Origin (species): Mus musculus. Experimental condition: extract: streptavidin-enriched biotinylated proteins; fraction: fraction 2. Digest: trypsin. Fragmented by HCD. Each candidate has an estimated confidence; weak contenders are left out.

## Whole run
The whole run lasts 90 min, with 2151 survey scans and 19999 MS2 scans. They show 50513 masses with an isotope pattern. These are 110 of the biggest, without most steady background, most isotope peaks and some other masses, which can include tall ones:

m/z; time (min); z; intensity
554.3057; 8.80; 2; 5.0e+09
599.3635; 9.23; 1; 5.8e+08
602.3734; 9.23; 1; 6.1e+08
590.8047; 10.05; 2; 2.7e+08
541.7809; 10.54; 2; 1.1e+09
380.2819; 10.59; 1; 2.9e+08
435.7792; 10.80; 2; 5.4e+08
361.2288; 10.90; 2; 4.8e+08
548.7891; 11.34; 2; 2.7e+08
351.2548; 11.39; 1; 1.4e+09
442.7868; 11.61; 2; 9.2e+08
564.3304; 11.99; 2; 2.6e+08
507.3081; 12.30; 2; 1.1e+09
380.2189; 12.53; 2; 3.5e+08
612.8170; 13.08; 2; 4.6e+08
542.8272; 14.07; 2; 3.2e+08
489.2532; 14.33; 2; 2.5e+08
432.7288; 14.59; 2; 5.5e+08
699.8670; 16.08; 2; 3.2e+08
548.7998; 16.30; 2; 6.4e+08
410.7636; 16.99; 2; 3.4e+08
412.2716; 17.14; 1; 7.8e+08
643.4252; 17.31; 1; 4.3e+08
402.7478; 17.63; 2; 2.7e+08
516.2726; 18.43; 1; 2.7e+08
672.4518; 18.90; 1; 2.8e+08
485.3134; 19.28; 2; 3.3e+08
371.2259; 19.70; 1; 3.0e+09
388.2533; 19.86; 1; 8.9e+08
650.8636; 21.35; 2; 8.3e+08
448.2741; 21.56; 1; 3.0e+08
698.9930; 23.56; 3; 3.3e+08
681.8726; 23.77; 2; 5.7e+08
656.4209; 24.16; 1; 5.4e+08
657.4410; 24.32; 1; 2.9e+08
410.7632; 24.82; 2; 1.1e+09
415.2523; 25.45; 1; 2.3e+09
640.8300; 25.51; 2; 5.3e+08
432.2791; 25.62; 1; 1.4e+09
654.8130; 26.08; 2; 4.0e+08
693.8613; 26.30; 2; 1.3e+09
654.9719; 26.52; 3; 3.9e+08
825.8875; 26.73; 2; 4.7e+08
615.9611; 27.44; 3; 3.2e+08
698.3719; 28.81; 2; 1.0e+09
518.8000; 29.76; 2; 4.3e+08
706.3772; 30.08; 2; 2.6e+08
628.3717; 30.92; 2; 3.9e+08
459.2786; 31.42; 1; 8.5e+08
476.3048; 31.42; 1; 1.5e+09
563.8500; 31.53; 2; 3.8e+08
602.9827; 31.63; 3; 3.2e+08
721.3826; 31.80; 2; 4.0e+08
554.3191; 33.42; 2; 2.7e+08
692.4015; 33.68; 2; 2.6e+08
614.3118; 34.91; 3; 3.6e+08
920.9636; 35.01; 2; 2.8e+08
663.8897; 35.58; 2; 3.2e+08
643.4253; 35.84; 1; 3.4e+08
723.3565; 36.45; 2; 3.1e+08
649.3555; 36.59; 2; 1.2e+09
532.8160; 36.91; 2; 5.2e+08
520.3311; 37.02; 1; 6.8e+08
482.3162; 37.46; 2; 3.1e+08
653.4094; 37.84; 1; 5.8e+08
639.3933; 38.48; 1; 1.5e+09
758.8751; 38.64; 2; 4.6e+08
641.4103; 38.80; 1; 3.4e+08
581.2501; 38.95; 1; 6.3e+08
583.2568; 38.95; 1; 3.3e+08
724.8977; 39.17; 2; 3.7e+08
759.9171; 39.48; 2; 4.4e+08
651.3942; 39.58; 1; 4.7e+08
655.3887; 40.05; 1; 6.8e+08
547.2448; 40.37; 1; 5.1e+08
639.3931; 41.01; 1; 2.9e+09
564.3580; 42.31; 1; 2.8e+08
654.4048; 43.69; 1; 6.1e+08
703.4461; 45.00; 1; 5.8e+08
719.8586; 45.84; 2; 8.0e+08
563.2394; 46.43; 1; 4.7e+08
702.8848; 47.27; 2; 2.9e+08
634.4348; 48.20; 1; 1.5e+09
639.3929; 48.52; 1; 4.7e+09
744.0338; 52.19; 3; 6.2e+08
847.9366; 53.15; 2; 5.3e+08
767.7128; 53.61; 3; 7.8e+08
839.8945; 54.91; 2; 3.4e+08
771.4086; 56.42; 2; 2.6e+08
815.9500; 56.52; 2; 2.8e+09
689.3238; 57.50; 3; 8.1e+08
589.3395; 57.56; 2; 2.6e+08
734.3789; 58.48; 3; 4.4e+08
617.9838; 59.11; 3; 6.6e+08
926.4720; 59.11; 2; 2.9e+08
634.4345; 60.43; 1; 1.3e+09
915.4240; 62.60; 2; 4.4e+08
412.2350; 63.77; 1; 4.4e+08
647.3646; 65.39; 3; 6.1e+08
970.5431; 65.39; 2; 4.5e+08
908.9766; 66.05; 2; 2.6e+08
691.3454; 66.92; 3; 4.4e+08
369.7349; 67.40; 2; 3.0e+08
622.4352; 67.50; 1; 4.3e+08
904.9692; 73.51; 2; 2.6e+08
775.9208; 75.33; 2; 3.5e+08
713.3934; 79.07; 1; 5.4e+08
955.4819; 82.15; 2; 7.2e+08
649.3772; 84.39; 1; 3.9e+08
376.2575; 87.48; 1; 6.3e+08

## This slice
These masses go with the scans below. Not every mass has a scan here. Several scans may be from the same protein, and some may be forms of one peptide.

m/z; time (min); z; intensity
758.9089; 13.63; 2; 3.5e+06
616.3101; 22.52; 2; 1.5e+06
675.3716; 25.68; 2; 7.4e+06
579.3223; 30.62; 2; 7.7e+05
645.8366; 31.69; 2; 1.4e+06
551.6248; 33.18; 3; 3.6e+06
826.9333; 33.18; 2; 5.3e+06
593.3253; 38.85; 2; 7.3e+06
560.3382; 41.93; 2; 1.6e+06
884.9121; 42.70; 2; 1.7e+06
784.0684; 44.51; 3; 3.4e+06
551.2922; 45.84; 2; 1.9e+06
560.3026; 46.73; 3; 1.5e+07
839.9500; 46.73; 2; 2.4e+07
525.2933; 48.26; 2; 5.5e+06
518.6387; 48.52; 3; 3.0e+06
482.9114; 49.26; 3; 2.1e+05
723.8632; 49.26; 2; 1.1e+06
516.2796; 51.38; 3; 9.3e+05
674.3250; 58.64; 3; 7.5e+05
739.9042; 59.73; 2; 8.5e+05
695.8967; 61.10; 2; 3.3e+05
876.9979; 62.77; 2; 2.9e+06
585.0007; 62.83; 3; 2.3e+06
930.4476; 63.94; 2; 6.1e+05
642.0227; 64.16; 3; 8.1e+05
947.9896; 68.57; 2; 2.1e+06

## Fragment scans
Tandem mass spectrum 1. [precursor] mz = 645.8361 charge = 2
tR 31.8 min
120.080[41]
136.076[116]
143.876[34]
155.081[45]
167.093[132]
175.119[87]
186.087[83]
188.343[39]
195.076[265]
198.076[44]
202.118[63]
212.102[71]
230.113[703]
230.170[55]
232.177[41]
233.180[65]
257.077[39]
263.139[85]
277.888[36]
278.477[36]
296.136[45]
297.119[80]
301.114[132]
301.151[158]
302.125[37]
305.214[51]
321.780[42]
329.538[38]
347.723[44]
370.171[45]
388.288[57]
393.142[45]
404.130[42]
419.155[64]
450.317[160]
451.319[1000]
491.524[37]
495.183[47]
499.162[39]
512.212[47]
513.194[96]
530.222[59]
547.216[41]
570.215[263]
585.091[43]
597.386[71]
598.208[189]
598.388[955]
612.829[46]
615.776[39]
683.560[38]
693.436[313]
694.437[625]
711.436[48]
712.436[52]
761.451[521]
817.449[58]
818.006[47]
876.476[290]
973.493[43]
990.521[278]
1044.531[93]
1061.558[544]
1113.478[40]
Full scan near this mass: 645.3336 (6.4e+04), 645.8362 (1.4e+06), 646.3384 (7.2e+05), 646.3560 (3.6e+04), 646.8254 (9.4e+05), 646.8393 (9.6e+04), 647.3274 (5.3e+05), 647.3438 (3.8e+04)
Peak labels: y1 at 451.319 | y2 at 598.388 | y3 at 761.451 | y4 at 876.476 | y5 at 990.521 | y6 at 1061.558 | b2 at 230.113 | b3 at 301.151 | b5 at 530.222 | y5-NH3 at 973.493 | y6-NH3 at 1044.531 | b2-H2O at 212.102 | b5-H2O at 512.212 | b5-NH3 at 513.194 | a2 at 202.118 | internal AN at 186.087 | internal AND at 301.114 | internal NDY at 393.142 | imm. F at 120.080 | imm. Y at 136.076 | tag ion at 305.214
Match: TQANDYFK(tmtpro)
Estimated probability: 99%
Protein: Serine/threonine-protein phosphatase 5 (Ppp5c, Q60676)

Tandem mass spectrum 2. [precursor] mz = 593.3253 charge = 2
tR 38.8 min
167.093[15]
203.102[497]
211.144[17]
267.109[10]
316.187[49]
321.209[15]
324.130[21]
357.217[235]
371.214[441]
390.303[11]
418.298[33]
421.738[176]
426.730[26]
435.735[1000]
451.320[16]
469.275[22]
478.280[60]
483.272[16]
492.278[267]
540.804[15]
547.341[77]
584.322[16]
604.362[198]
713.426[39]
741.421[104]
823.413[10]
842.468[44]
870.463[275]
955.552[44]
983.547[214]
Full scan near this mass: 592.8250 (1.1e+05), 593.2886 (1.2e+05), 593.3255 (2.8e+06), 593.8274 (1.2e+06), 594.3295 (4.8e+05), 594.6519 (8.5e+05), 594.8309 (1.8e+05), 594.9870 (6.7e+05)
Peak labels: y2 at 203.102 | y3 at 316.187 | b1 at 418.298 | b2 at 547.341 | b3 at 604.362 | b4 at 741.421 | b4 2+ at 371.214 | b5 at 870.463 | b5 2+ at 435.735 | b6 at 983.547 | b6 2+ at 492.278 | b7 2+ at 540.804 | b5-H2O 2+ at 426.730 | b6-H2O 2+ at 483.272 | a1 at 390.303 | a4 at 713.426 | a5 at 842.468 | a6 at 955.552 | p-H2O 2+ at 584.322 | internal LP at 211.144 | internal HE at 267.109 | internal EGH at 324.130
Match: (tmtpro)-LEGHELPS
Estimated probability: 99%
Protein: EH domain-containing protein 3 (Ehd3, Q9QXY6)

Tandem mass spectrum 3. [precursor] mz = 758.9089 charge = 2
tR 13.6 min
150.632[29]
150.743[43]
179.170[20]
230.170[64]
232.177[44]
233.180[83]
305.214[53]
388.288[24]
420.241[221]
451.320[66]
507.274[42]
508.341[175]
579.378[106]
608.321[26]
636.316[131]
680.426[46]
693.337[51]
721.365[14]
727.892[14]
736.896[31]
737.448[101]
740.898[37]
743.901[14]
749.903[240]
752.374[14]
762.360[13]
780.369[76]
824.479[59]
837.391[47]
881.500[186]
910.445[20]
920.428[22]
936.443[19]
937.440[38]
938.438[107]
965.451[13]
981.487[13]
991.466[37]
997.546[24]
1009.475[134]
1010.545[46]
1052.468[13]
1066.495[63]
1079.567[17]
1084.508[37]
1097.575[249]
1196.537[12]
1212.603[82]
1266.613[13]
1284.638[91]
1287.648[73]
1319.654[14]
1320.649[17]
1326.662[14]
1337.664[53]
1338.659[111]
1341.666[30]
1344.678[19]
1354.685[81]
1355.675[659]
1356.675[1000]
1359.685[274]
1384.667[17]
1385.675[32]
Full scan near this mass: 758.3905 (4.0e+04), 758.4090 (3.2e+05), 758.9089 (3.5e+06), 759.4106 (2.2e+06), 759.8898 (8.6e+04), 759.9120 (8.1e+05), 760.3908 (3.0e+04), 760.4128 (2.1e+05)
Peak labels: y1 at 451.320 | y2 at 508.341 | y3 at 579.378 | y4 at 680.426 | y5 at 737.448 | y6 at 824.479 | y7 at 881.500 | y8 at 1010.545 | y9 at 1097.575 | b1 at 420.241 | b2 at 507.274 | b3 at 636.316 | b4 at 693.337 | b5 at 780.369 | b6 at 837.391 | b7 at 938.438 | b8 at 1009.475 | b9 at 1066.495 | y9-H2O at 1079.567 | b5-H2O at 762.360 | b7-H2O at 920.428 | b8-H2O at 991.466 | a3 at 608.321 | a5 at 752.374 | a7 at 910.445 | a8 at 981.487 | p-H2O 2+ at 749.903 | tag ion at 305.214
Match: (tmtpro)-DSEGSGTAGK(tmtpro)
Estimated probability: 99%
Protein: Intersectin-1 (Itsn1, Q9Z0R4)

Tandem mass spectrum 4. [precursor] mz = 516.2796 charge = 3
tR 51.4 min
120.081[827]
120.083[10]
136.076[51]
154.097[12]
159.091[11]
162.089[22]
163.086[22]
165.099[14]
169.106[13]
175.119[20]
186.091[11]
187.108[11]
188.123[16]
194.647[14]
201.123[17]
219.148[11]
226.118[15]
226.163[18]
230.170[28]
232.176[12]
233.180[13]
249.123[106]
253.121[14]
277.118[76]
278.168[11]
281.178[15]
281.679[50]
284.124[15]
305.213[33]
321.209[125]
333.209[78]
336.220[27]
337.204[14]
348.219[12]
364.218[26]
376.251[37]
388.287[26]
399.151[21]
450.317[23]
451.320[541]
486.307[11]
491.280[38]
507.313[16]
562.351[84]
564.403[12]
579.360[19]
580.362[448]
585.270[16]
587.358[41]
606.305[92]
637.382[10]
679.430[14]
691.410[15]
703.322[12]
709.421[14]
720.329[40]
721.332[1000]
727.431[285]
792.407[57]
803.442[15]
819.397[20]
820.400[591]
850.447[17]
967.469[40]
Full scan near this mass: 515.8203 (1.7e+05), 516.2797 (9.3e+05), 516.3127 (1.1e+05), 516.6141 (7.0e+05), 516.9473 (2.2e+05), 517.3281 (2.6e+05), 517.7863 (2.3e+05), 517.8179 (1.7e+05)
Peak labels: y1 at 451.320 | y1 2+ at 226.163 | y2 at 580.362 | y3 at 727.431 | y3 2+ at 364.218 | b1 at 376.251 | b2 at 491.280 | b3 at 606.305 | b4 at 721.332 | b5 at 820.400 | b6 at 967.469 | y2-H2O at 562.351 | y2-H2O 2+ at 281.679 | y3-H2O at 709.421 | b4-H2O at 703.322 | a5 at 792.407 | internal FE-CO at 249.123 | internal FE at 277.118 | imm. F at 120.081 | tag ion at 305.213
Match: (tmtpro)-ADDDVFEK(tmtpro)
Estimated probability: 99%
Protein: Eukaryotic translation initiation factor 4 gamma 3 (Eif4g3, Q80XI3)

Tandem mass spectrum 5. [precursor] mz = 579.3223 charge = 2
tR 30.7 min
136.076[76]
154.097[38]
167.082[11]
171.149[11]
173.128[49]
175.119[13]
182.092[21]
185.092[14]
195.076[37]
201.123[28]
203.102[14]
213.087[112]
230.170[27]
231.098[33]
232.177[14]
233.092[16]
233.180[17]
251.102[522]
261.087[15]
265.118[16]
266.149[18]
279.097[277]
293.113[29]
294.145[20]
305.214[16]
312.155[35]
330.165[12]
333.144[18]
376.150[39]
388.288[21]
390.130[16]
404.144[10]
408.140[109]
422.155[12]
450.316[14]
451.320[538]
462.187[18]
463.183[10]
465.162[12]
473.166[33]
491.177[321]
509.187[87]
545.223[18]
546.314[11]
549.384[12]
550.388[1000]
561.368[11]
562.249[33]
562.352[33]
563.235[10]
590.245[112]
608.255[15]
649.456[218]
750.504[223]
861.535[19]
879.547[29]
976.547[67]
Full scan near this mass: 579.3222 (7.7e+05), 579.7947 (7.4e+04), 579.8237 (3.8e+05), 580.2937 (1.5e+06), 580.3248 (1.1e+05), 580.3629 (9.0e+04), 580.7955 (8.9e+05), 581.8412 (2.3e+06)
Peak labels: y1 at 451.320 | y2 at 550.388 | y3 at 649.456 | y4 at 750.504 | y5 at 879.547 | b2 at 279.097 | b3 at 408.140 | b4 at 509.187 | b5 at 608.255 | y5-H2O at 861.535 | b2-H2O at 261.087 | b3-H2O at 390.130 | b4-H2O at 491.177 | b5-H2O at 590.245 | a2 at 251.102 | internal TV-CO at 173.128 | internal TV at 201.123 | internal ET-CO at 203.102 | internal ET-H2O at 213.087 | internal ET at 231.098 | internal YE-CO at 265.118 | internal YE at 293.113 | internal ETV-H2O at 312.155 | internal ETV at 330.165 | imm. Y at 136.076 | tag ion at 305.214
Match: DYETVVK(tmtpro)
Estimated probability: 98%
Protein: Serine/threonine-protein phosphatase 5 (Ppp5c, Q60676)

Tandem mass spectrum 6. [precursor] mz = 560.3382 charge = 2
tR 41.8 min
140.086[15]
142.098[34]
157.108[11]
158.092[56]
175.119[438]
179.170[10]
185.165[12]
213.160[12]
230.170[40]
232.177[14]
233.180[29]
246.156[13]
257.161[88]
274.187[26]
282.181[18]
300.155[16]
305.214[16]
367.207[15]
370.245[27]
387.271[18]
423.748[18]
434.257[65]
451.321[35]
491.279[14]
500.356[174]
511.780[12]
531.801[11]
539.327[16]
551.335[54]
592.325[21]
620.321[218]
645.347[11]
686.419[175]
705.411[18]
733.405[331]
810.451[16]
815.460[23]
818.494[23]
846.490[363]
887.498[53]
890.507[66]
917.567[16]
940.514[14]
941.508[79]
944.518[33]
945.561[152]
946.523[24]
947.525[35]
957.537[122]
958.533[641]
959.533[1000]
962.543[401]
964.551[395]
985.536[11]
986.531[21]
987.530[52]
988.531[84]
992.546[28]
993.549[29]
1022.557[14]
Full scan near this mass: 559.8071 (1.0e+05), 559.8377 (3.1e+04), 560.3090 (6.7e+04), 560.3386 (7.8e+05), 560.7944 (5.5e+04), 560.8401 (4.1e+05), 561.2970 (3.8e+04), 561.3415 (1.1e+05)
Peak labels: y1 at 175.119 | y2 at 274.187 | y3 at 387.271 | y4 at 500.356 | y6 at 686.419 | b1 at 434.257 | b2 at 491.279 | b3 at 620.321 | b4 at 733.405 | b5 at 846.490 | b6 at 945.561 | y1-H2O at 157.108 | y1-NH3 at 158.092 | y2-NH3 at 257.161 | y3-NH3 at 370.245 | a3 at 592.325 | a4 at 705.411 | a5 at 818.494 | a6 at 917.567 | p-H2O 2+ at 551.335 | internal GEL at 300.155 | tag ion at 305.214
Match: (tmtpro)-EGELLVR
Estimated probability: 99%
Protein: Ryanodine receptor 1 (Ryr1, E9PZQ0) (or a close relative)

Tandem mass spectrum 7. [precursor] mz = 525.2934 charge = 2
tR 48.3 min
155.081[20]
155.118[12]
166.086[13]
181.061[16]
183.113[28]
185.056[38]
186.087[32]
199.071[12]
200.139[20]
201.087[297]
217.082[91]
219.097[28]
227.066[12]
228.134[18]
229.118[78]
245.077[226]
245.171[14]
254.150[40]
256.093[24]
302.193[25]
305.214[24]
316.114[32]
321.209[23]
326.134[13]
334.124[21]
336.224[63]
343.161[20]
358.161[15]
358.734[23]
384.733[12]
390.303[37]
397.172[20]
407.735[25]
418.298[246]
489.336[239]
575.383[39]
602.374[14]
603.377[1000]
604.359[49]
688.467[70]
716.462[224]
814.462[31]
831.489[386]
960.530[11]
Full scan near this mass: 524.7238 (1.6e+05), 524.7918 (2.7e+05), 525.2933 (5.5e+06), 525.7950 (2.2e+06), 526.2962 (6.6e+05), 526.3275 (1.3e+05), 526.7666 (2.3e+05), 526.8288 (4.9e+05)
Peak labels: y2 at 219.097 | y3 at 334.124 | b1 at 418.298 | b2 at 489.336 | b3 at 603.377 | b4 at 716.462 | b5 at 831.489 | b6 at 960.530 | y2-H2O at 201.087 | y3-H2O at 316.114 | b5-NH3 at 814.462 | a1 at 390.303 | a3 at 575.383 | a4 at 688.467 | internal AN at 186.087 | internal NI-CO at 200.139 | internal DE-CO at 217.082 | internal DE-H2O at 227.066 | internal NI at 228.134 | internal ID at 229.118 | internal DE at 245.077 | internal NID at 343.161 | internal IDE at 358.161 | tag ion at 305.214
Match: (tmtpro)-LANIDEA
Estimated probability: 99%
Protein: Arginine--tRNA ligase, cytoplasmic (Rars1, Q9D0I9)

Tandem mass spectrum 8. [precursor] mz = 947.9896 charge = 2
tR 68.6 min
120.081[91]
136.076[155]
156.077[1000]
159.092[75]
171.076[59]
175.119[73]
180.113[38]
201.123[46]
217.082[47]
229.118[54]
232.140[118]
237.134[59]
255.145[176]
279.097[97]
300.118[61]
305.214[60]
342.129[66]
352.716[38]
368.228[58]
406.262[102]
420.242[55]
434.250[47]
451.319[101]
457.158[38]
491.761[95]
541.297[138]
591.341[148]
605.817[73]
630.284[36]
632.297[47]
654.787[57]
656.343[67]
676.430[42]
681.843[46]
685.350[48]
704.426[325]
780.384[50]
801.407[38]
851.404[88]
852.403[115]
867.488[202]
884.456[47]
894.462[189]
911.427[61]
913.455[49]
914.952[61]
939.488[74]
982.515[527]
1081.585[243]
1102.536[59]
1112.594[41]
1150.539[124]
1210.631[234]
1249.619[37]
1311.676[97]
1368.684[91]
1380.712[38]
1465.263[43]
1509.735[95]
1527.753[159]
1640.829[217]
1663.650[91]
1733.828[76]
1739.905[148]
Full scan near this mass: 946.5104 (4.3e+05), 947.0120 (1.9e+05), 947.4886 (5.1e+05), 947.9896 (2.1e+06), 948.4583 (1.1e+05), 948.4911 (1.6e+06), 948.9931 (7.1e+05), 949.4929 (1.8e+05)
Peak labels: y1 at 156.077 | y2 at 255.145 | y3 at 368.228 | y6 at 685.350 | y8 at 913.455 | b1 at 406.262 | b3 at 591.341 | b4 at 704.426 | b5 at 867.488 | b6 at 982.515 | b7 at 1081.585 | b8 at 1210.631 | b9 at 1311.676 | b11 at 1527.753 | b12 at 1640.829 | b13 at 1739.905 | y2-H2O at 237.134 | b11-H2O at 1509.735 | a4 at 676.430 | internal VE-CO at 201.123 | internal SE at 217.082 | internal VE at 229.118 | internal YD at 279.097 | imm. Y at 136.076 | tag ion at 305.214
Match: (tmtpro)-TANLYDVETSELVH
Estimated probability: 99%
Protein: WD repeat-containing protein 37 (Wdr37, Q8CBE3)

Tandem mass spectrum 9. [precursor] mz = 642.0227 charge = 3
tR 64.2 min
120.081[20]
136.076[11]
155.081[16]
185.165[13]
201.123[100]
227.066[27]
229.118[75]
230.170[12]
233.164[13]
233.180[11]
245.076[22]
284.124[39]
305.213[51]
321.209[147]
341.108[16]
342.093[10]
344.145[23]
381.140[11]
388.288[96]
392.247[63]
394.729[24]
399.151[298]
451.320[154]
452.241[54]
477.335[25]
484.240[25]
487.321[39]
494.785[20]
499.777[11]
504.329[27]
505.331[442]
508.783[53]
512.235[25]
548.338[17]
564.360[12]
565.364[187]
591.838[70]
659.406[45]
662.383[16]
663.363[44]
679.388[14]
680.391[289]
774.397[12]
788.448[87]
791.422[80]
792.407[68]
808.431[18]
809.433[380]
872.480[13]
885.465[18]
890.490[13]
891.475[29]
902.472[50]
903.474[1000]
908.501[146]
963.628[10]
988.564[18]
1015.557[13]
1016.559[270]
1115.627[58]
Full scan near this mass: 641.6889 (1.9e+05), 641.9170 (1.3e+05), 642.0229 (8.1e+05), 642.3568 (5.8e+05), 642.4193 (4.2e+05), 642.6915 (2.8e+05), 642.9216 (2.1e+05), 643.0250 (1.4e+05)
Peak labels: y1 at 451.320 | y2 at 565.364 | y3 at 680.391 | y4 at 809.433 | y5 at 908.501 | b1 at 392.247 | b2 at 505.331 | b4 at 659.406 | b5 at 788.448 | b6 at 903.474 | b7 at 1016.559 | b8 at 1115.627 | y2-NH3 at 548.338 | y3-H2O at 662.383 | y3-NH3 at 663.363 | y4-H2O at 791.422 | y4-NH3 at 792.407 | y5-H2O at 890.490 | y5-NH3 at 891.475 | b2-H2O at 487.321 | b6-H2O at 885.465 | a2 at 477.335 | a7 at 988.564 | internal PG at 155.081 | internal DI-CO at 201.123 | internal ED-H2O at 227.066 | internal DI at 229.118 | internal ED at 245.076 | internal PGE at 284.124 | internal VED at 344.145 | internal PGED at 399.151 | internal PGEDI at 512.235 | tag ion at 305.213
Match: (tmtpro)-SLPGEDIVEDNK(tmtpro)
Estimated probability: 99%
Protein: Potassium voltage-gated channel subfamily KQT member 2 (Kcnq2, Q9Z351)

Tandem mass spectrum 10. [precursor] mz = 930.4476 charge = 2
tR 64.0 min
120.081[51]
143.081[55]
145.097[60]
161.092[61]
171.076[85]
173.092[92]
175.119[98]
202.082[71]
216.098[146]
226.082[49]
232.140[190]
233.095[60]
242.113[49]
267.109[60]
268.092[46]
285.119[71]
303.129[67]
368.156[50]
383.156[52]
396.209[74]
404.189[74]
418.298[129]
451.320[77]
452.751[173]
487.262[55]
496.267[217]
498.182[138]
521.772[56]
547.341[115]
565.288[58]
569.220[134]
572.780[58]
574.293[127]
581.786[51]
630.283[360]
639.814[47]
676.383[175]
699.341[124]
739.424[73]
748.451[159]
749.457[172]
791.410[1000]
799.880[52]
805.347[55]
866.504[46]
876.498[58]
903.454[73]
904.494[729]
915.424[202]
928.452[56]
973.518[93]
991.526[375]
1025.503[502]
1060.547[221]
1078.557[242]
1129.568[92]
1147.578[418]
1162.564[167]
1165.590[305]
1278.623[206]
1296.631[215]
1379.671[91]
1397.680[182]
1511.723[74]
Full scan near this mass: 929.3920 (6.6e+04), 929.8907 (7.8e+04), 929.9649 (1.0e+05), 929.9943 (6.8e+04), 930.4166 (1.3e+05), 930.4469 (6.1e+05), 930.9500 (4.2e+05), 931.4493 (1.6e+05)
Peak labels: y2 at 161.092 | b1 at 418.298 | b2 at 547.341 | b3 at 676.383 | b4 at 791.410 | b5 at 904.494 | b6 at 991.526 | b7 at 1078.557 | b8 at 1165.590 | b9 at 1296.631 | b10 at 1397.680 | b11 at 1511.723 | y2-H2O at 143.081 | b6-H2O at 973.518 | b7-H2O at 1060.547 | b8-H2O at 1147.578 | b9-H2O at 1278.623 | b10-H2O at 1379.671 | a5 at 876.498 | internal TA-CO at 145.097 | internal TA at 173.092 | internal NS at 202.082 | internal TN at 216.098 | internal MT at 233.095 | internal TNS-H2O at 285.119 | internal TNS at 303.129
Match: (tmtpro)-LEEDISSSMTNSTAA
Estimated probability: 99%
Protein: Poly(rC)-binding protein 2 (Pcbp2, Q61990)

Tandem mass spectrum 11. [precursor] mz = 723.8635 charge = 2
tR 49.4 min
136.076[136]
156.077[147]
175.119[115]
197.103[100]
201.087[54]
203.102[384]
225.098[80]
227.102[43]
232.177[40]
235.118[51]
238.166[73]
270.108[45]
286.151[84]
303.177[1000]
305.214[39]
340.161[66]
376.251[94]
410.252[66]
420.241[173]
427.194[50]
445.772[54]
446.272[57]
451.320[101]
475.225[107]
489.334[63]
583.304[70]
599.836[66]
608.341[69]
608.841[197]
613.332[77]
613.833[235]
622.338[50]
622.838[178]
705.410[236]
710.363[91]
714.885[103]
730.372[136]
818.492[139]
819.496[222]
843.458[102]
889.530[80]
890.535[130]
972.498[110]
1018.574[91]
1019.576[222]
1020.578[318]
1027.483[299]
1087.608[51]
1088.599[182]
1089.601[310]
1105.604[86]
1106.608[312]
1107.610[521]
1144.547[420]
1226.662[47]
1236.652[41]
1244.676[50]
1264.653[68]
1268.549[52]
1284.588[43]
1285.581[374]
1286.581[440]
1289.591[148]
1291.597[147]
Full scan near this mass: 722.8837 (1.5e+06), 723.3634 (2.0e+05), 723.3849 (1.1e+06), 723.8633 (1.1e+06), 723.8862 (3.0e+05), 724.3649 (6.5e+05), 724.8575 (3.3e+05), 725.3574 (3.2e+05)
Peak labels: y1 at 175.119 | y2 at 303.177 | y4 at 475.225 | y8 at 1027.483 | b1 at 420.241 | b2 at 583.304 | b3 at 730.372 | b4 at 843.458 | b5 at 972.498 | b7 at 1144.547 | y2-NH3 at 286.151 | imm. Y at 136.076 | tag ion at 305.214
Match: (tmtpro)-DYFLEGDQR
Estimated probability: 99%
Protein: Vacuolar protein sorting-associated protein 33B (Vps33b, P59016)

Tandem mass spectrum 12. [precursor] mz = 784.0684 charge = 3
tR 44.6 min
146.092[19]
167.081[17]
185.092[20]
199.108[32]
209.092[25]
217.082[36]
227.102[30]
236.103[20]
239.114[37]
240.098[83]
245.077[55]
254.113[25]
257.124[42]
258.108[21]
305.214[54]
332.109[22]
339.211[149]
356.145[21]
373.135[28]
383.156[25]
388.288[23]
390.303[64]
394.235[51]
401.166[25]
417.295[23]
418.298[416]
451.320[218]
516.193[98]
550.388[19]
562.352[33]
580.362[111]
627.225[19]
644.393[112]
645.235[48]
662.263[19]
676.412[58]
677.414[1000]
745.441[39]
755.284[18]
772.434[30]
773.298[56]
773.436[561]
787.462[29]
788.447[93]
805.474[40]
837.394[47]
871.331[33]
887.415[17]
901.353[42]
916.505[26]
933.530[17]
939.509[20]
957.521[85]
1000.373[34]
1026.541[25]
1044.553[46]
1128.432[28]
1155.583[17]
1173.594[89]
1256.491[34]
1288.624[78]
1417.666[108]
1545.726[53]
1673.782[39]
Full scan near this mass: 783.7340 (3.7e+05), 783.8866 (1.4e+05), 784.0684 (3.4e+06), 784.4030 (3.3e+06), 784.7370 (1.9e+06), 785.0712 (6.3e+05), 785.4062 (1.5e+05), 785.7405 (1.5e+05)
Peak labels: y1 at 451.320 | y2 at 580.362 | y3 at 677.414 | y3 2+ at 339.211 | y4 at 805.474 | y5 at 933.530 | b1 at 418.298 | b3 at 644.393 | b4 at 773.436 | b6 at 957.521 | b7 at 1044.553 | b8 at 1173.594 | b9 at 1288.624 | b10 at 1417.666 | b11 at 1545.726 | b12 at 1673.782 | y2-H2O at 562.352 | y4-H2O at 787.462 | y4-NH3 at 788.447 | y4-H2O 2+ at 394.235 | y5-NH3 at 916.505 | b6-H2O at 939.509 | b7-H2O at 1026.541 | b8-H2O at 1155.583 | a1 at 390.303 | a4 at 745.441 | internal PS-H2O at 167.081 | internal PS at 185.092 | internal PE-CO at 199.108 | internal PE-H2O at 209.092 | internal SE at 217.082 | internal PE at 227.102 | internal EQ-H2O at 240.098 | internal ED at 245.077 | internal QQ at 257.124 | internal EQ at 258.108 | internal SED at 332.109 | internal PEE at 356.145 | internal DEQ at 373.135 | internal EPSS at 401.166 | internal PSSED at 516.193 | internal PSSEDE at 645.235 | tag ion at 305.214
Match: (tmtpro)-LPEEPSSEDEQQPEK(tmtpro)
Estimated probability: 99%
Protein: Intersectin-1 (Itsn1, Q9Z0R4)

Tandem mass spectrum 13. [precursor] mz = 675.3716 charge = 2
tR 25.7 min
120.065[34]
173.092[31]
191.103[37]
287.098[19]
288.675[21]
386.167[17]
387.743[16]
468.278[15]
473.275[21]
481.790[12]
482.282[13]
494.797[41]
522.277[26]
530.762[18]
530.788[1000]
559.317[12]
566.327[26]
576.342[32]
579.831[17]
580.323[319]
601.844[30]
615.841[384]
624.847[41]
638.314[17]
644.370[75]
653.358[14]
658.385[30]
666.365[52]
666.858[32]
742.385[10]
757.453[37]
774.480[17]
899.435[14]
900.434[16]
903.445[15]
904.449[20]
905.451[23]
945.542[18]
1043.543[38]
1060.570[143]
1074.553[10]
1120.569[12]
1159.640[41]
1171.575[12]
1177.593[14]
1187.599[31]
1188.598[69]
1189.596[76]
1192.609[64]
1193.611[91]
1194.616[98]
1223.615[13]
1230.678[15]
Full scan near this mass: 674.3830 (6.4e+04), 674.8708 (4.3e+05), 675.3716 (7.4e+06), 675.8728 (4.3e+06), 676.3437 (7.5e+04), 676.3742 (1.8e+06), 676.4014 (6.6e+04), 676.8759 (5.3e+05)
Peak labels: y1 at 120.065 | y2 at 191.103 | b2 at 576.342 | b4 at 774.480 | b6 at 945.542 | b6 2+ at 473.275 | b7 at 1060.570 | b7 2+ at 530.788 | b8 at 1159.640 | b8 2+ at 580.323 | b9 at 1230.678 | b9 2+ at 615.841 | y2-H2O at 173.092 | b2-NH3 at 559.317 | b3-NH3 at 658.385 | b4-NH3 at 757.453 | b7-NH3 at 1043.543 | b7-NH3 2+ at 522.277 | p-H2O 2+ at 666.365 | p-NH3 2+ at 666.858 | internal GND at 287.098 | internal VGND at 386.167
Match: (tmtpro)-RDVVGNDVAT
Estimated probability: 99%
Protein: Actin-binding protein WASF2 (Wasf2, Q8BH43)

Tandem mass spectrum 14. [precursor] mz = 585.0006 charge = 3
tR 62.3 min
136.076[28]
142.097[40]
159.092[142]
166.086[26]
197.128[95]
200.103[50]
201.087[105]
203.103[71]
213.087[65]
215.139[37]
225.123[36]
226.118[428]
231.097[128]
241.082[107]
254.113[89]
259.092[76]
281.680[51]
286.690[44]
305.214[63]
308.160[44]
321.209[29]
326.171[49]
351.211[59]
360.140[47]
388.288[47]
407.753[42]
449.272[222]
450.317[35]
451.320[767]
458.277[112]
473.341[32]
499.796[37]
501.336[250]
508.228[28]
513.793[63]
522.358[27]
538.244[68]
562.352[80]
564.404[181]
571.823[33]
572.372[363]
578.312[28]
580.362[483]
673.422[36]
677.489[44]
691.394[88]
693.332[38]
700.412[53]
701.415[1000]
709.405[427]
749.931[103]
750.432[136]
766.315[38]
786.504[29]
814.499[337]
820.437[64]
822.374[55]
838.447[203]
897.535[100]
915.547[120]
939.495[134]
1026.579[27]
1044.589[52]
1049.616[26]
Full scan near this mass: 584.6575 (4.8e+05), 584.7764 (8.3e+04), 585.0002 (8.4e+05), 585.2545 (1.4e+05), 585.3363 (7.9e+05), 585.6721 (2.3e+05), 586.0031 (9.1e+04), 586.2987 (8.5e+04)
Peak labels: y1 at 451.320 | y2 at 580.362 | y3 at 709.405 | y4 at 838.447 | y5 at 939.495 | b2 at 501.336 | b3 at 572.372 | b4 at 701.415 | b5 at 814.499 | b6 at 915.547 | b7 at 1044.589 | y2-H2O at 562.352 | y2-H2O 2+ at 281.680 | y3-H2O at 691.394 | y4-H2O at 820.437 | b6-H2O at 897.535 | b7-H2O at 1026.579 | a2 at 473.341 | a4 at 673.422 | a5 at 786.504 | internal LT-H2O at 197.128 | internal AE at 201.087 | internal TE-CO at 203.103 | internal TE-H2O at 213.087 | internal LT at 215.139 | internal TE at 231.097 | internal EE-H2O at 241.082 | internal EE at 259.092 | internal TEE at 360.140 | tag ion at 305.214
Match: (tmtpro)-PVAELTEEEK(tmtpro)
Estimated probability: 99%
Protein: Small ribosomal subunit protein uS7m (Mrps7, Q80X85)

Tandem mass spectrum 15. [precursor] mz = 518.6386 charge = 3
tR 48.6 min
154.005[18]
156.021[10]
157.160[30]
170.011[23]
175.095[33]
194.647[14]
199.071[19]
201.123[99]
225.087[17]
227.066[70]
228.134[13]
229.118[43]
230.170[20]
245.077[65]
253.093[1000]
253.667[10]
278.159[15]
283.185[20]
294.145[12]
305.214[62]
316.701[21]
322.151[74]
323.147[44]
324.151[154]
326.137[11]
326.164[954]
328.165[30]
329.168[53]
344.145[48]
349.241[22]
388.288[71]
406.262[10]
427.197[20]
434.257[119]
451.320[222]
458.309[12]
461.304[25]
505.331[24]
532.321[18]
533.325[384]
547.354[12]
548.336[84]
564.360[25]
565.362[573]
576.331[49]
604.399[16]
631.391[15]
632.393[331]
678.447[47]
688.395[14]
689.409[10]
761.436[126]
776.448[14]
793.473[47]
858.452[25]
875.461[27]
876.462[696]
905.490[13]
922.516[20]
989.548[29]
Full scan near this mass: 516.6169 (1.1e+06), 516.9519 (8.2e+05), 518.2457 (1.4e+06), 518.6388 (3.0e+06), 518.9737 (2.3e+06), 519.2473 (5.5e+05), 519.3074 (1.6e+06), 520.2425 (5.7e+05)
Peak labels: y1 at 451.320 | y2 at 565.362 | y2 2+ at 283.185 | y3 at 678.447 | y4 at 793.473 | y5 at 922.516 | b1 at 434.257 | b2 at 533.325 | b3 at 632.393 | b4 at 761.436 | b5 at 876.462 | b6 at 989.548 | y2-H2O at 547.354 | y2-NH3 at 548.336 | y4-NH3 at 776.448 | y5-NH3 at 905.490 | b5-H2O at 858.452 | a1 at 406.262 | a2 at 505.331 | a3 at 604.399 | internal VE-CO at 201.123 | internal ED-H2O at 227.066 | internal IN at 228.134 | internal VE at 229.118 | internal ED at 245.077 | internal VED-H2O at 326.137 | internal VED at 344.145 | tag ion at 305.214
Match: (tmtpro)-EVVEDINK(tmtpro)
Estimated probability: 99%
Protein: BAG family molecular chaperone regulator 5 (Bag5, Q8CI32)

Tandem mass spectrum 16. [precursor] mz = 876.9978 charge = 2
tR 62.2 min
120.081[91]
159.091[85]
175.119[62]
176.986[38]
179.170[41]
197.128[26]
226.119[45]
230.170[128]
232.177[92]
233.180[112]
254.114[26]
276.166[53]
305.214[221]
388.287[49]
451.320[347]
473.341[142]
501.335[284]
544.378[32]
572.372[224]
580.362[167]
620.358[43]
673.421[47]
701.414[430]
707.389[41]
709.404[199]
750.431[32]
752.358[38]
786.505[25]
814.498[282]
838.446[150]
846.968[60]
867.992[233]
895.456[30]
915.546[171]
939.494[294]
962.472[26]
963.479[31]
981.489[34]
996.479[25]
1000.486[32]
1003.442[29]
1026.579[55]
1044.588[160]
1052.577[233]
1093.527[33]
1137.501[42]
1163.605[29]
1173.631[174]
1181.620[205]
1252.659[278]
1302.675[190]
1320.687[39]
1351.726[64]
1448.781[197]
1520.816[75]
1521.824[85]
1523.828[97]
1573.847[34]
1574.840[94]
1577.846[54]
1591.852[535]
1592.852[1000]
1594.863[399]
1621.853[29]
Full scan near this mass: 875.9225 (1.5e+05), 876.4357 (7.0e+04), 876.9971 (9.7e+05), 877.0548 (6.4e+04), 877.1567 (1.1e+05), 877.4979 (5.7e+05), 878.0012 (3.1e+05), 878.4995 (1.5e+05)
Same neutral mass as scan 14, in a different charge state and at about the same time. Shared peaks include that scan's b5, b6, b7, y1, y2, y3, y4 and y5.
Peak labels: y1 at 451.320 | y2 at 580.362 | y3 at 709.404 | y4 at 838.446 | y5 at 939.494 | y6 at 1052.577 | y7 at 1181.620 | y8 at 1252.659 | y9 at 1351.726 | b2 at 501.335 | b3 at 572.372 | b4 at 701.414 | b5 at 814.498 | b6 at 915.546 | b7 at 1044.588 | b8 at 1173.631 | b9 at 1302.675 | y7-H2O at 1163.605 | b7-H2O at 1026.579 | a2 at 473.341 | a3 at 544.378 | a4 at 673.421 | a5 at 786.505 | p-H2O 2+ at 867.992 | tag ion at 305.214
Match: (tmtpro)-PVAELTEEEK(tmtpro)
Estimated probability: 99%
Protein: Small ribosomal subunit protein uS7m (Mrps7, Q80X85)

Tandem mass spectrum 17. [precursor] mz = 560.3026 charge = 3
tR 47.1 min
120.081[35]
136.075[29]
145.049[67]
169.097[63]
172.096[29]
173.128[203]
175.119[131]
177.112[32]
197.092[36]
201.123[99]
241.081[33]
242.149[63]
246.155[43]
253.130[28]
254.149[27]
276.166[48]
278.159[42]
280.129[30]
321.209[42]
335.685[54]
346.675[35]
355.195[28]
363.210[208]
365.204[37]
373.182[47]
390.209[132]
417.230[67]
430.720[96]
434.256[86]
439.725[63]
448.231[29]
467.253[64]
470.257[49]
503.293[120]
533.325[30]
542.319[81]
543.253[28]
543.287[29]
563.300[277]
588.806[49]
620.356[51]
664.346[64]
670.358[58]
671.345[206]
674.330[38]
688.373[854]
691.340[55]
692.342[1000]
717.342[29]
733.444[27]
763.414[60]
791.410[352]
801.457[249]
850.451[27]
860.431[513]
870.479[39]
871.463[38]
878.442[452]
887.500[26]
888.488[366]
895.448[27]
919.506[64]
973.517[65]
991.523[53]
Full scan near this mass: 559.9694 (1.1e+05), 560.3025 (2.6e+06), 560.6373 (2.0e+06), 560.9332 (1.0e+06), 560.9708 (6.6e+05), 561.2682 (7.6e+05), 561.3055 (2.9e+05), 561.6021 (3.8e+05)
Peak labels: y1 at 175.119 | y2 at 276.166 | y3 at 390.209 | y4 at 503.293 | y6 at 688.373 | y7 at 801.457 | y8 at 888.488 | b1 at 434.256 | b2 at 563.300 | b3 at 692.342 | b4 at 791.410 | b5 at 878.442 | b6 at 991.523 | y3-NH3 at 373.182 | y5-NH3 at 543.287 | y6-H2O at 670.358 | y6-NH3 at 671.345 | y6-H2O 2+ at 335.685 | y8-H2O at 870.479 | y8-NH3 at 871.463 | b3-H2O at 674.330 | b5-H2O at 860.431 | b6-H2O at 973.517 | a3 at 664.346 | a4 at 763.414 | a5 at 850.451 | internal SL-CO at 173.128 | internal SL at 201.123 | internal LQ at 242.149
Match: (tmtpro)-EEEVSLQGINTR
Estimated probability: 99%
Protein: Actin-binding protein WASF2 (Wasf2, Q8BH43)

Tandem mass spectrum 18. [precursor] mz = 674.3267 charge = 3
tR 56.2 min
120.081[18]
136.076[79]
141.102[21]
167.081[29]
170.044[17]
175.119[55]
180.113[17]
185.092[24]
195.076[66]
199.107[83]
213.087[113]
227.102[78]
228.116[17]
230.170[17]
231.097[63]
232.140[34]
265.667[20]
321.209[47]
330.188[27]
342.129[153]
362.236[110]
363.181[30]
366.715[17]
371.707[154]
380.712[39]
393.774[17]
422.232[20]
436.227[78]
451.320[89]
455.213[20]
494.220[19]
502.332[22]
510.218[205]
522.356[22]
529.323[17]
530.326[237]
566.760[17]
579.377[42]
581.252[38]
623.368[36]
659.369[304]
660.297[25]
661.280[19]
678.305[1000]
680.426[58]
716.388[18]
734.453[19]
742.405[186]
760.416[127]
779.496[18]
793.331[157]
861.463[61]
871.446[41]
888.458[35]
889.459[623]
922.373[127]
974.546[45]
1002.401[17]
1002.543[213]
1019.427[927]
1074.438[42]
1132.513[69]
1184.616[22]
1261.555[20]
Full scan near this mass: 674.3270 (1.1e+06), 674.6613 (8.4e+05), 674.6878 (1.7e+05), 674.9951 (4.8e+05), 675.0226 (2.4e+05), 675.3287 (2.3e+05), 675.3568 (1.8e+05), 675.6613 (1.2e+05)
Peak labels: y1 at 175.119 | y2 at 232.140 | y3 at 363.181 | y4 at 494.220 | y5 at 581.252 | y6 at 678.305 | y7 at 793.331 | y8 at 922.373 | y9 at 1019.427 | y9 2+ at 510.218 | y10 at 1132.513 | y10 2+ at 566.760 | y11 at 1261.555 | b1 at 362.236 | b3 at 530.326 | b4 at 659.369 | b5 at 760.416 | b6 at 889.459 | b7 at 1002.543 | y6-H2O at 660.297 | y6-NH3 at 661.280 | y9-NH3 at 1002.401 | b5-H2O at 742.405 | b6-H2O at 871.446 | a3 at 502.332 | a6 at 861.463 | a7 at 974.546 | internal PS-H2O at 167.081 | internal PS at 185.092 | internal PE-CO at 199.107 | internal DP at 213.087 | internal PE at 227.102 | internal ET at 231.097 | internal PED at 342.129 | internal LPED at 455.213
Match: (tmtpro)-GPAETELPEDPSMMGR
Estimated probability: 99%
Protein: Potassium voltage-gated channel subfamily KQT member 2 (Kcnq2, Q9Z351)

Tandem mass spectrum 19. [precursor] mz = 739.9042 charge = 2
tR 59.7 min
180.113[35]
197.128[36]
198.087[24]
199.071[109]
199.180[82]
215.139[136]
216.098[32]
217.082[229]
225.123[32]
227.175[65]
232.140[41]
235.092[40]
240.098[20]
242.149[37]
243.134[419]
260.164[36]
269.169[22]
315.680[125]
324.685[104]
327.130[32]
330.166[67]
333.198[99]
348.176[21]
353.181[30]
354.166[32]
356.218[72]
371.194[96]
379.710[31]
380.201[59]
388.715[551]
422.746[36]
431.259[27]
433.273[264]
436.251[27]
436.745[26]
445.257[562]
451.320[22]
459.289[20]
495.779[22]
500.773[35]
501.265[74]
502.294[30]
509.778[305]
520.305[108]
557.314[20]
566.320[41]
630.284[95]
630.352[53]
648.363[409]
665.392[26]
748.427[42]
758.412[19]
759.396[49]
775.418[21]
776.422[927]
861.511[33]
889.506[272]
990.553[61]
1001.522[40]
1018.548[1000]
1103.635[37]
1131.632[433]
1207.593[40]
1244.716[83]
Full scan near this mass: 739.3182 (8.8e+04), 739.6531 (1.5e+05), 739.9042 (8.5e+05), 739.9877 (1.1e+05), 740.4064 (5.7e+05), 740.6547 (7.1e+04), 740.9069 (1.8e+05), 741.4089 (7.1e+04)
Peak labels: y2 at 235.092 | y3 at 348.176 | b1 at 433.273 | b2 at 520.305 | b3 at 648.363 | b4 at 776.422 | b5 at 889.506 | b6 at 1018.548 | b7 at 1131.632 | b8 at 1244.716 | y2-H2O at 217.082 | y3-H2O at 330.166 | b2-H2O at 502.294 | b3-H2O at 630.352 | b4-H2O at 758.412 | b4-NH3 at 759.396 | b6-NH3 at 1001.522 | a4 at 748.427 | a5 at 861.511 | a6 at 990.553 | a7 at 1103.635 | internal SQ-H2O at 198.087 | internal LL-CO at 199.180 | internal LE-CO at 215.139 | internal SQ at 216.098 | internal LE-H2O at 225.123 | internal LL at 227.175 | internal QL at 242.149 | internal LE at 243.134 | internal QLE-H2O at 353.181 | internal LEL at 356.218 | internal QLE at 371.194
Match: (tmtpro)-QSQQLELLES
Estimated probability: 99%
Protein: Plexin-C1 (Plxnc1, Q9QZC2)

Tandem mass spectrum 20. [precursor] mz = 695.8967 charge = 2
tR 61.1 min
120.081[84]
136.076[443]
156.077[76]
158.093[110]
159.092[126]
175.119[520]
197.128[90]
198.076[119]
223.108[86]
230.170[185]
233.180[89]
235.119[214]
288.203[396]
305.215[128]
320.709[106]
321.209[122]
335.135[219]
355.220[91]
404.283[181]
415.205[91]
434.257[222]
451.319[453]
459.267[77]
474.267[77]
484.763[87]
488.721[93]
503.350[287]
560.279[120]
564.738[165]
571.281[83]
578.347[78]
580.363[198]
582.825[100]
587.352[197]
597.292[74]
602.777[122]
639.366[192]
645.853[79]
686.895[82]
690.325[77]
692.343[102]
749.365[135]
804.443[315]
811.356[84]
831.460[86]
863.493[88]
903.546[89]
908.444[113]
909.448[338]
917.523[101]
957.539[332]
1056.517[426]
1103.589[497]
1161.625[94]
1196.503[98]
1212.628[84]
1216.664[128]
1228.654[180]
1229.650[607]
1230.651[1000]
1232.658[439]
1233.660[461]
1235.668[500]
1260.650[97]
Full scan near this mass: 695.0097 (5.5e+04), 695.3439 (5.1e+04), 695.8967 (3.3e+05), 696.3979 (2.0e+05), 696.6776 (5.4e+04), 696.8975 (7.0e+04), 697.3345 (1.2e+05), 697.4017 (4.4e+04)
Peak labels: y1 at 175.119 | y2 at 288.203 | y4 at 474.267 | y5 at 587.352 | y8 at 957.539 | b1 at 434.257 | b4 at 804.443 | b5 at 917.523 | b7 at 1103.589 | b8 at 1216.664 | y1-NH3 at 158.093 | p-H2O 2+ at 686.895 | tag ion at 305.215
Match: (tmtpro)-ELQELGEIR
Estimated probability: 95%
Protein: Winged helix repair factor 1 (Whr1, Q9JHN8)

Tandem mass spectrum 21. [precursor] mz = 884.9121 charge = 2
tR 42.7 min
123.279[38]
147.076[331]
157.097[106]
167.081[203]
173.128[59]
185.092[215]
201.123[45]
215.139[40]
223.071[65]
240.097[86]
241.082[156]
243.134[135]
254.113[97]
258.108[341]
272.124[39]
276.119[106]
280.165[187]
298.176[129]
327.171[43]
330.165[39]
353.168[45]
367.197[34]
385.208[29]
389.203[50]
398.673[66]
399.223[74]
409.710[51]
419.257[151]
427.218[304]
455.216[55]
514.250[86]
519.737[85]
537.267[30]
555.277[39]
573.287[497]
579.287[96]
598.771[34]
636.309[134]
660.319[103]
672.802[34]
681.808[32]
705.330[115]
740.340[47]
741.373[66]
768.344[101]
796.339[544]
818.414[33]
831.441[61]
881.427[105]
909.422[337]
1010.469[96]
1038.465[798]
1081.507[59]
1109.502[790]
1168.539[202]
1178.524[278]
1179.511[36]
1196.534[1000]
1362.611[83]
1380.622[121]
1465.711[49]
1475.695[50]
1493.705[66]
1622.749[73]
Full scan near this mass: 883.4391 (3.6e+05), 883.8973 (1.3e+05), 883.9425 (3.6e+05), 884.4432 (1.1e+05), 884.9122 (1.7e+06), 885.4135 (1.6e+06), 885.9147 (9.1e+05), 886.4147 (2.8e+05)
Peak labels: y1 at 147.076 | y2 at 276.119 | y3 at 389.203 | y5 at 573.287 | y6 at 660.319 | b1 at 419.257 | b2 at 579.287 | b3 at 636.309 | b4 at 796.339 | b5 at 909.422 | b6 at 1038.465 | b7 at 1109.502 | b8 at 1196.534 | b10 at 1380.622 | b11 at 1493.705 | b12 at 1622.749 | y2-H2O at 258.108 | y5-H2O at 555.277 | b8-H2O at 1178.524 | b8-NH3 at 1179.511 | b10-H2O at 1362.611 | b11-H2O at 1475.695 | a4 at 768.344 | a5 at 881.427 | a6 at 1010.469 | a7 at 1081.507 | a8 at 1168.539 | a11 at 1465.711 | internal SP-CO at 157.097 | internal SP-H2O at 167.081 | internal SL-CO at 173.128 | internal SP at 185.092 | internal SL at 201.123 | internal LE-CO at 215.139 | internal LE at 243.134 | internal SPS-H2O at 254.113 | internal SPS at 272.124 | internal PSL-H2O at 280.165 | internal PSL at 298.176 | internal SLE at 330.165 | internal SPSL at 385.208 | internal PSLE at 427.218
Match: (tmtpro)-NC(cam)GC(cam)LEASPSLEQ
Estimated probability: 99%
Protein: Arginine--tRNA ligase, cytoplasmic (Rars1, Q9D0I9)

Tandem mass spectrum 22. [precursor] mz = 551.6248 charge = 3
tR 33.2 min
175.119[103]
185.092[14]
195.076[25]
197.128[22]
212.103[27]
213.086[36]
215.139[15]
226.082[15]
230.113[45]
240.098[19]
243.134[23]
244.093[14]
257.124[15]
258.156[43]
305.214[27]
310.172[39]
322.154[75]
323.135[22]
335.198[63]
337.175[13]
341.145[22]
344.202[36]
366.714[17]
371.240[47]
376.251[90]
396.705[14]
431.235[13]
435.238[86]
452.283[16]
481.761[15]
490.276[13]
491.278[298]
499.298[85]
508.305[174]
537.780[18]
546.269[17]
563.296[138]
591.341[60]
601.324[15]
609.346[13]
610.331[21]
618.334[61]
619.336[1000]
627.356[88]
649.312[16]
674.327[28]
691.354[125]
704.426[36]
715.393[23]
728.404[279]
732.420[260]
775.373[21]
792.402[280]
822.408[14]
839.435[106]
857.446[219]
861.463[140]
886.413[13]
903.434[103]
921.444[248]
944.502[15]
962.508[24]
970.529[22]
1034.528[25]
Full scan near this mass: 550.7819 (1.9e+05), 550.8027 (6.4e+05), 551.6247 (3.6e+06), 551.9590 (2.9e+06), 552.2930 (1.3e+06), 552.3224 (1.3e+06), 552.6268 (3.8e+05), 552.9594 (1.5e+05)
Peak labels: y1 at 175.119 | y2 at 322.154 | y3 at 435.238 | y4 at 563.296 | y5 at 691.354 | y6 at 792.402 | y6 2+ at 396.705 | y7 at 921.444 | y8 at 1034.528 | b1 at 376.251 | b2 at 491.278 | b3 at 619.336 | b4 at 732.420 | b5 at 861.463 | b6 at 962.508 | y2-CH4SO at 258.156 | y3-CH4SO at 371.240 | y4-CH4SO at 499.298 | y4-NH3 at 546.269 | y5-CH4SO at 627.356 | y5-NH3 at 674.327 | y6-CH4SO at 728.404 | y6-NH3 at 775.373 | y7-CH4SO at 857.446 | y7-H2O at 903.434 | y8-CH4SO at 970.529 | b3-H2O at 601.324 | b4-NH3 at 715.393 | b6-H2O at 944.502 | a3 at 591.341 | a4 at 704.426 | internal TQ-H2O at 212.103 | internal IE-CO at 215.139 | internal TQ at 230.113 | internal IE at 243.134 | internal DQ at 244.093 | internal QQ at 257.124 | tag ion at 305.214
Match: (tmtpro)-ADQIETQQLM(ox)R
Estimated probability: 99%
Protein: EH domain-containing protein 3 (Ehd3, Q9QXY6) (or a close relative)

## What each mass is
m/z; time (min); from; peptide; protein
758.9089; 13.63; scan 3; (tmtpro)-DSEGSGTAGK(tmtpro); Itsn1
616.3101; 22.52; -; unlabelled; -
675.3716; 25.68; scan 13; (tmtpro)-RDVVGNDVAT; Wasf2
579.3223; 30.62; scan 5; DYETVVK(tmtpro); Ppp5c
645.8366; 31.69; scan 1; TQANDYFK(tmtpro); Ppp5c
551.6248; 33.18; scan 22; (tmtpro)-ADQIETQQLM(ox)R; Ehd3 (or a close relative)
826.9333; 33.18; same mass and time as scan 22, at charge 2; (tmtpro)-ADQIETQQLM(ox)R; Ehd3 (or a close relative)
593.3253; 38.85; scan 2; (tmtpro)-LEGHELPS; Ehd3
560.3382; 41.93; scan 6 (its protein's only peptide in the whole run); (tmtpro)-EGELLVR; Ryr1 (or a close relative) (rests on one peptide)
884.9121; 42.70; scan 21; (tmtpro)-NC(cam)GC(cam)LEASPSLEQ; Rars1
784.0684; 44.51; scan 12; (tmtpro)-LPEEPSSEDEQQPEK(tmtpro); Itsn1
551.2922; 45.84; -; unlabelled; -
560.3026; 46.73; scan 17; (tmtpro)-EEEVSLQGINTR; Wasf2
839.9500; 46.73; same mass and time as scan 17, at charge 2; (tmtpro)-EEEVSLQGINTR; Wasf2
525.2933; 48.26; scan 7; (tmtpro)-LANIDEA; Rars1
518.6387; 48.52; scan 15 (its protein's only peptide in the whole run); (tmtpro)-EVVEDINK(tmtpro); Bag5 (rests on one peptide)
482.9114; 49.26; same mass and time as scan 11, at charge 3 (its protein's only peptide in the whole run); (tmtpro)-DYFLEGDQR; Vps33b (rests on one peptide)
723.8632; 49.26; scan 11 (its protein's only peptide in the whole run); (tmtpro)-DYFLEGDQR; Vps33b (rests on one peptide)
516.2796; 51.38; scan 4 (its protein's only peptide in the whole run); (tmtpro)-ADDDVFEK(tmtpro); Eif4g3 (rests on one peptide)
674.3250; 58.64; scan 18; (tmtpro)-GPAETELPEDPSMMGR; Kcnq2
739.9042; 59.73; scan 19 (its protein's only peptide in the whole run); (tmtpro)-QSQQLELLES; Plxnc1 (rests on one peptide)
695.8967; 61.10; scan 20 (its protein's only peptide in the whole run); (tmtpro)-ELQELGEIR; Whr1 (rests on one peptide)
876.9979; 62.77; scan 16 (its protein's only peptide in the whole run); (tmtpro)-PVAELTEEEK(tmtpro); Mrps7 (rests on one peptide)
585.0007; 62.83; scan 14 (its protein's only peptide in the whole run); (tmtpro)-PVAELTEEEK(tmtpro); Mrps7 (rests on one peptide)
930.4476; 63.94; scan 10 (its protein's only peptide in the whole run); (tmtpro)-LEEDISSSMTNSTAA; Pcbp2 (rests on one peptide)
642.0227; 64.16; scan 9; (tmtpro)-SLPGEDIVEDNK(tmtpro); Kcnq2
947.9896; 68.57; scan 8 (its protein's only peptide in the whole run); (tmtpro)-TANLYDVETSELVH; Wdr37 (rests on one peptide)

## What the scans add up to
- Scans 1 and 5: 2 peptides of Serine/threonine-protein phosphatase 5 (Ppp5c, Q60676). These scans cover residues 33-40 and 118-124 of its 499 residues.
- Scans 2 and 22: 2 peptides of EH domain-containing protein 3 (Ehd3, Q9QXY6). These scans cover residues 221-231 and 512-519 of its 535 residues. 1 of the peptides could also come from a close relative.
- Scans 3 and 12: 2 peptides of Intersectin-1 (Itsn1, Q9Z0R4). These scans cover residues 329-343 and 1052-1061 of its 1714 residues.
- Scans 7 and 21: 2 peptides of Arginine--tRNA ligase, cytoplasmic (Rars1, Q9D0I9). These scans cover residues 31-43 and 547-553 of its 660 residues.
- Scans 9 and 18: 2 peptides of Potassium voltage-gated channel subfamily KQT member 2 (Kcnq2, Q9Z351). These scans cover residues 483-494 and 616-631 of its 759 residues.
- Scans 13 and 17: 2 peptides of Actin-binding protein WASF2 (Wasf2, Q8BH43). These scans cover residues 86-97 and 461-470 of its 497 residues.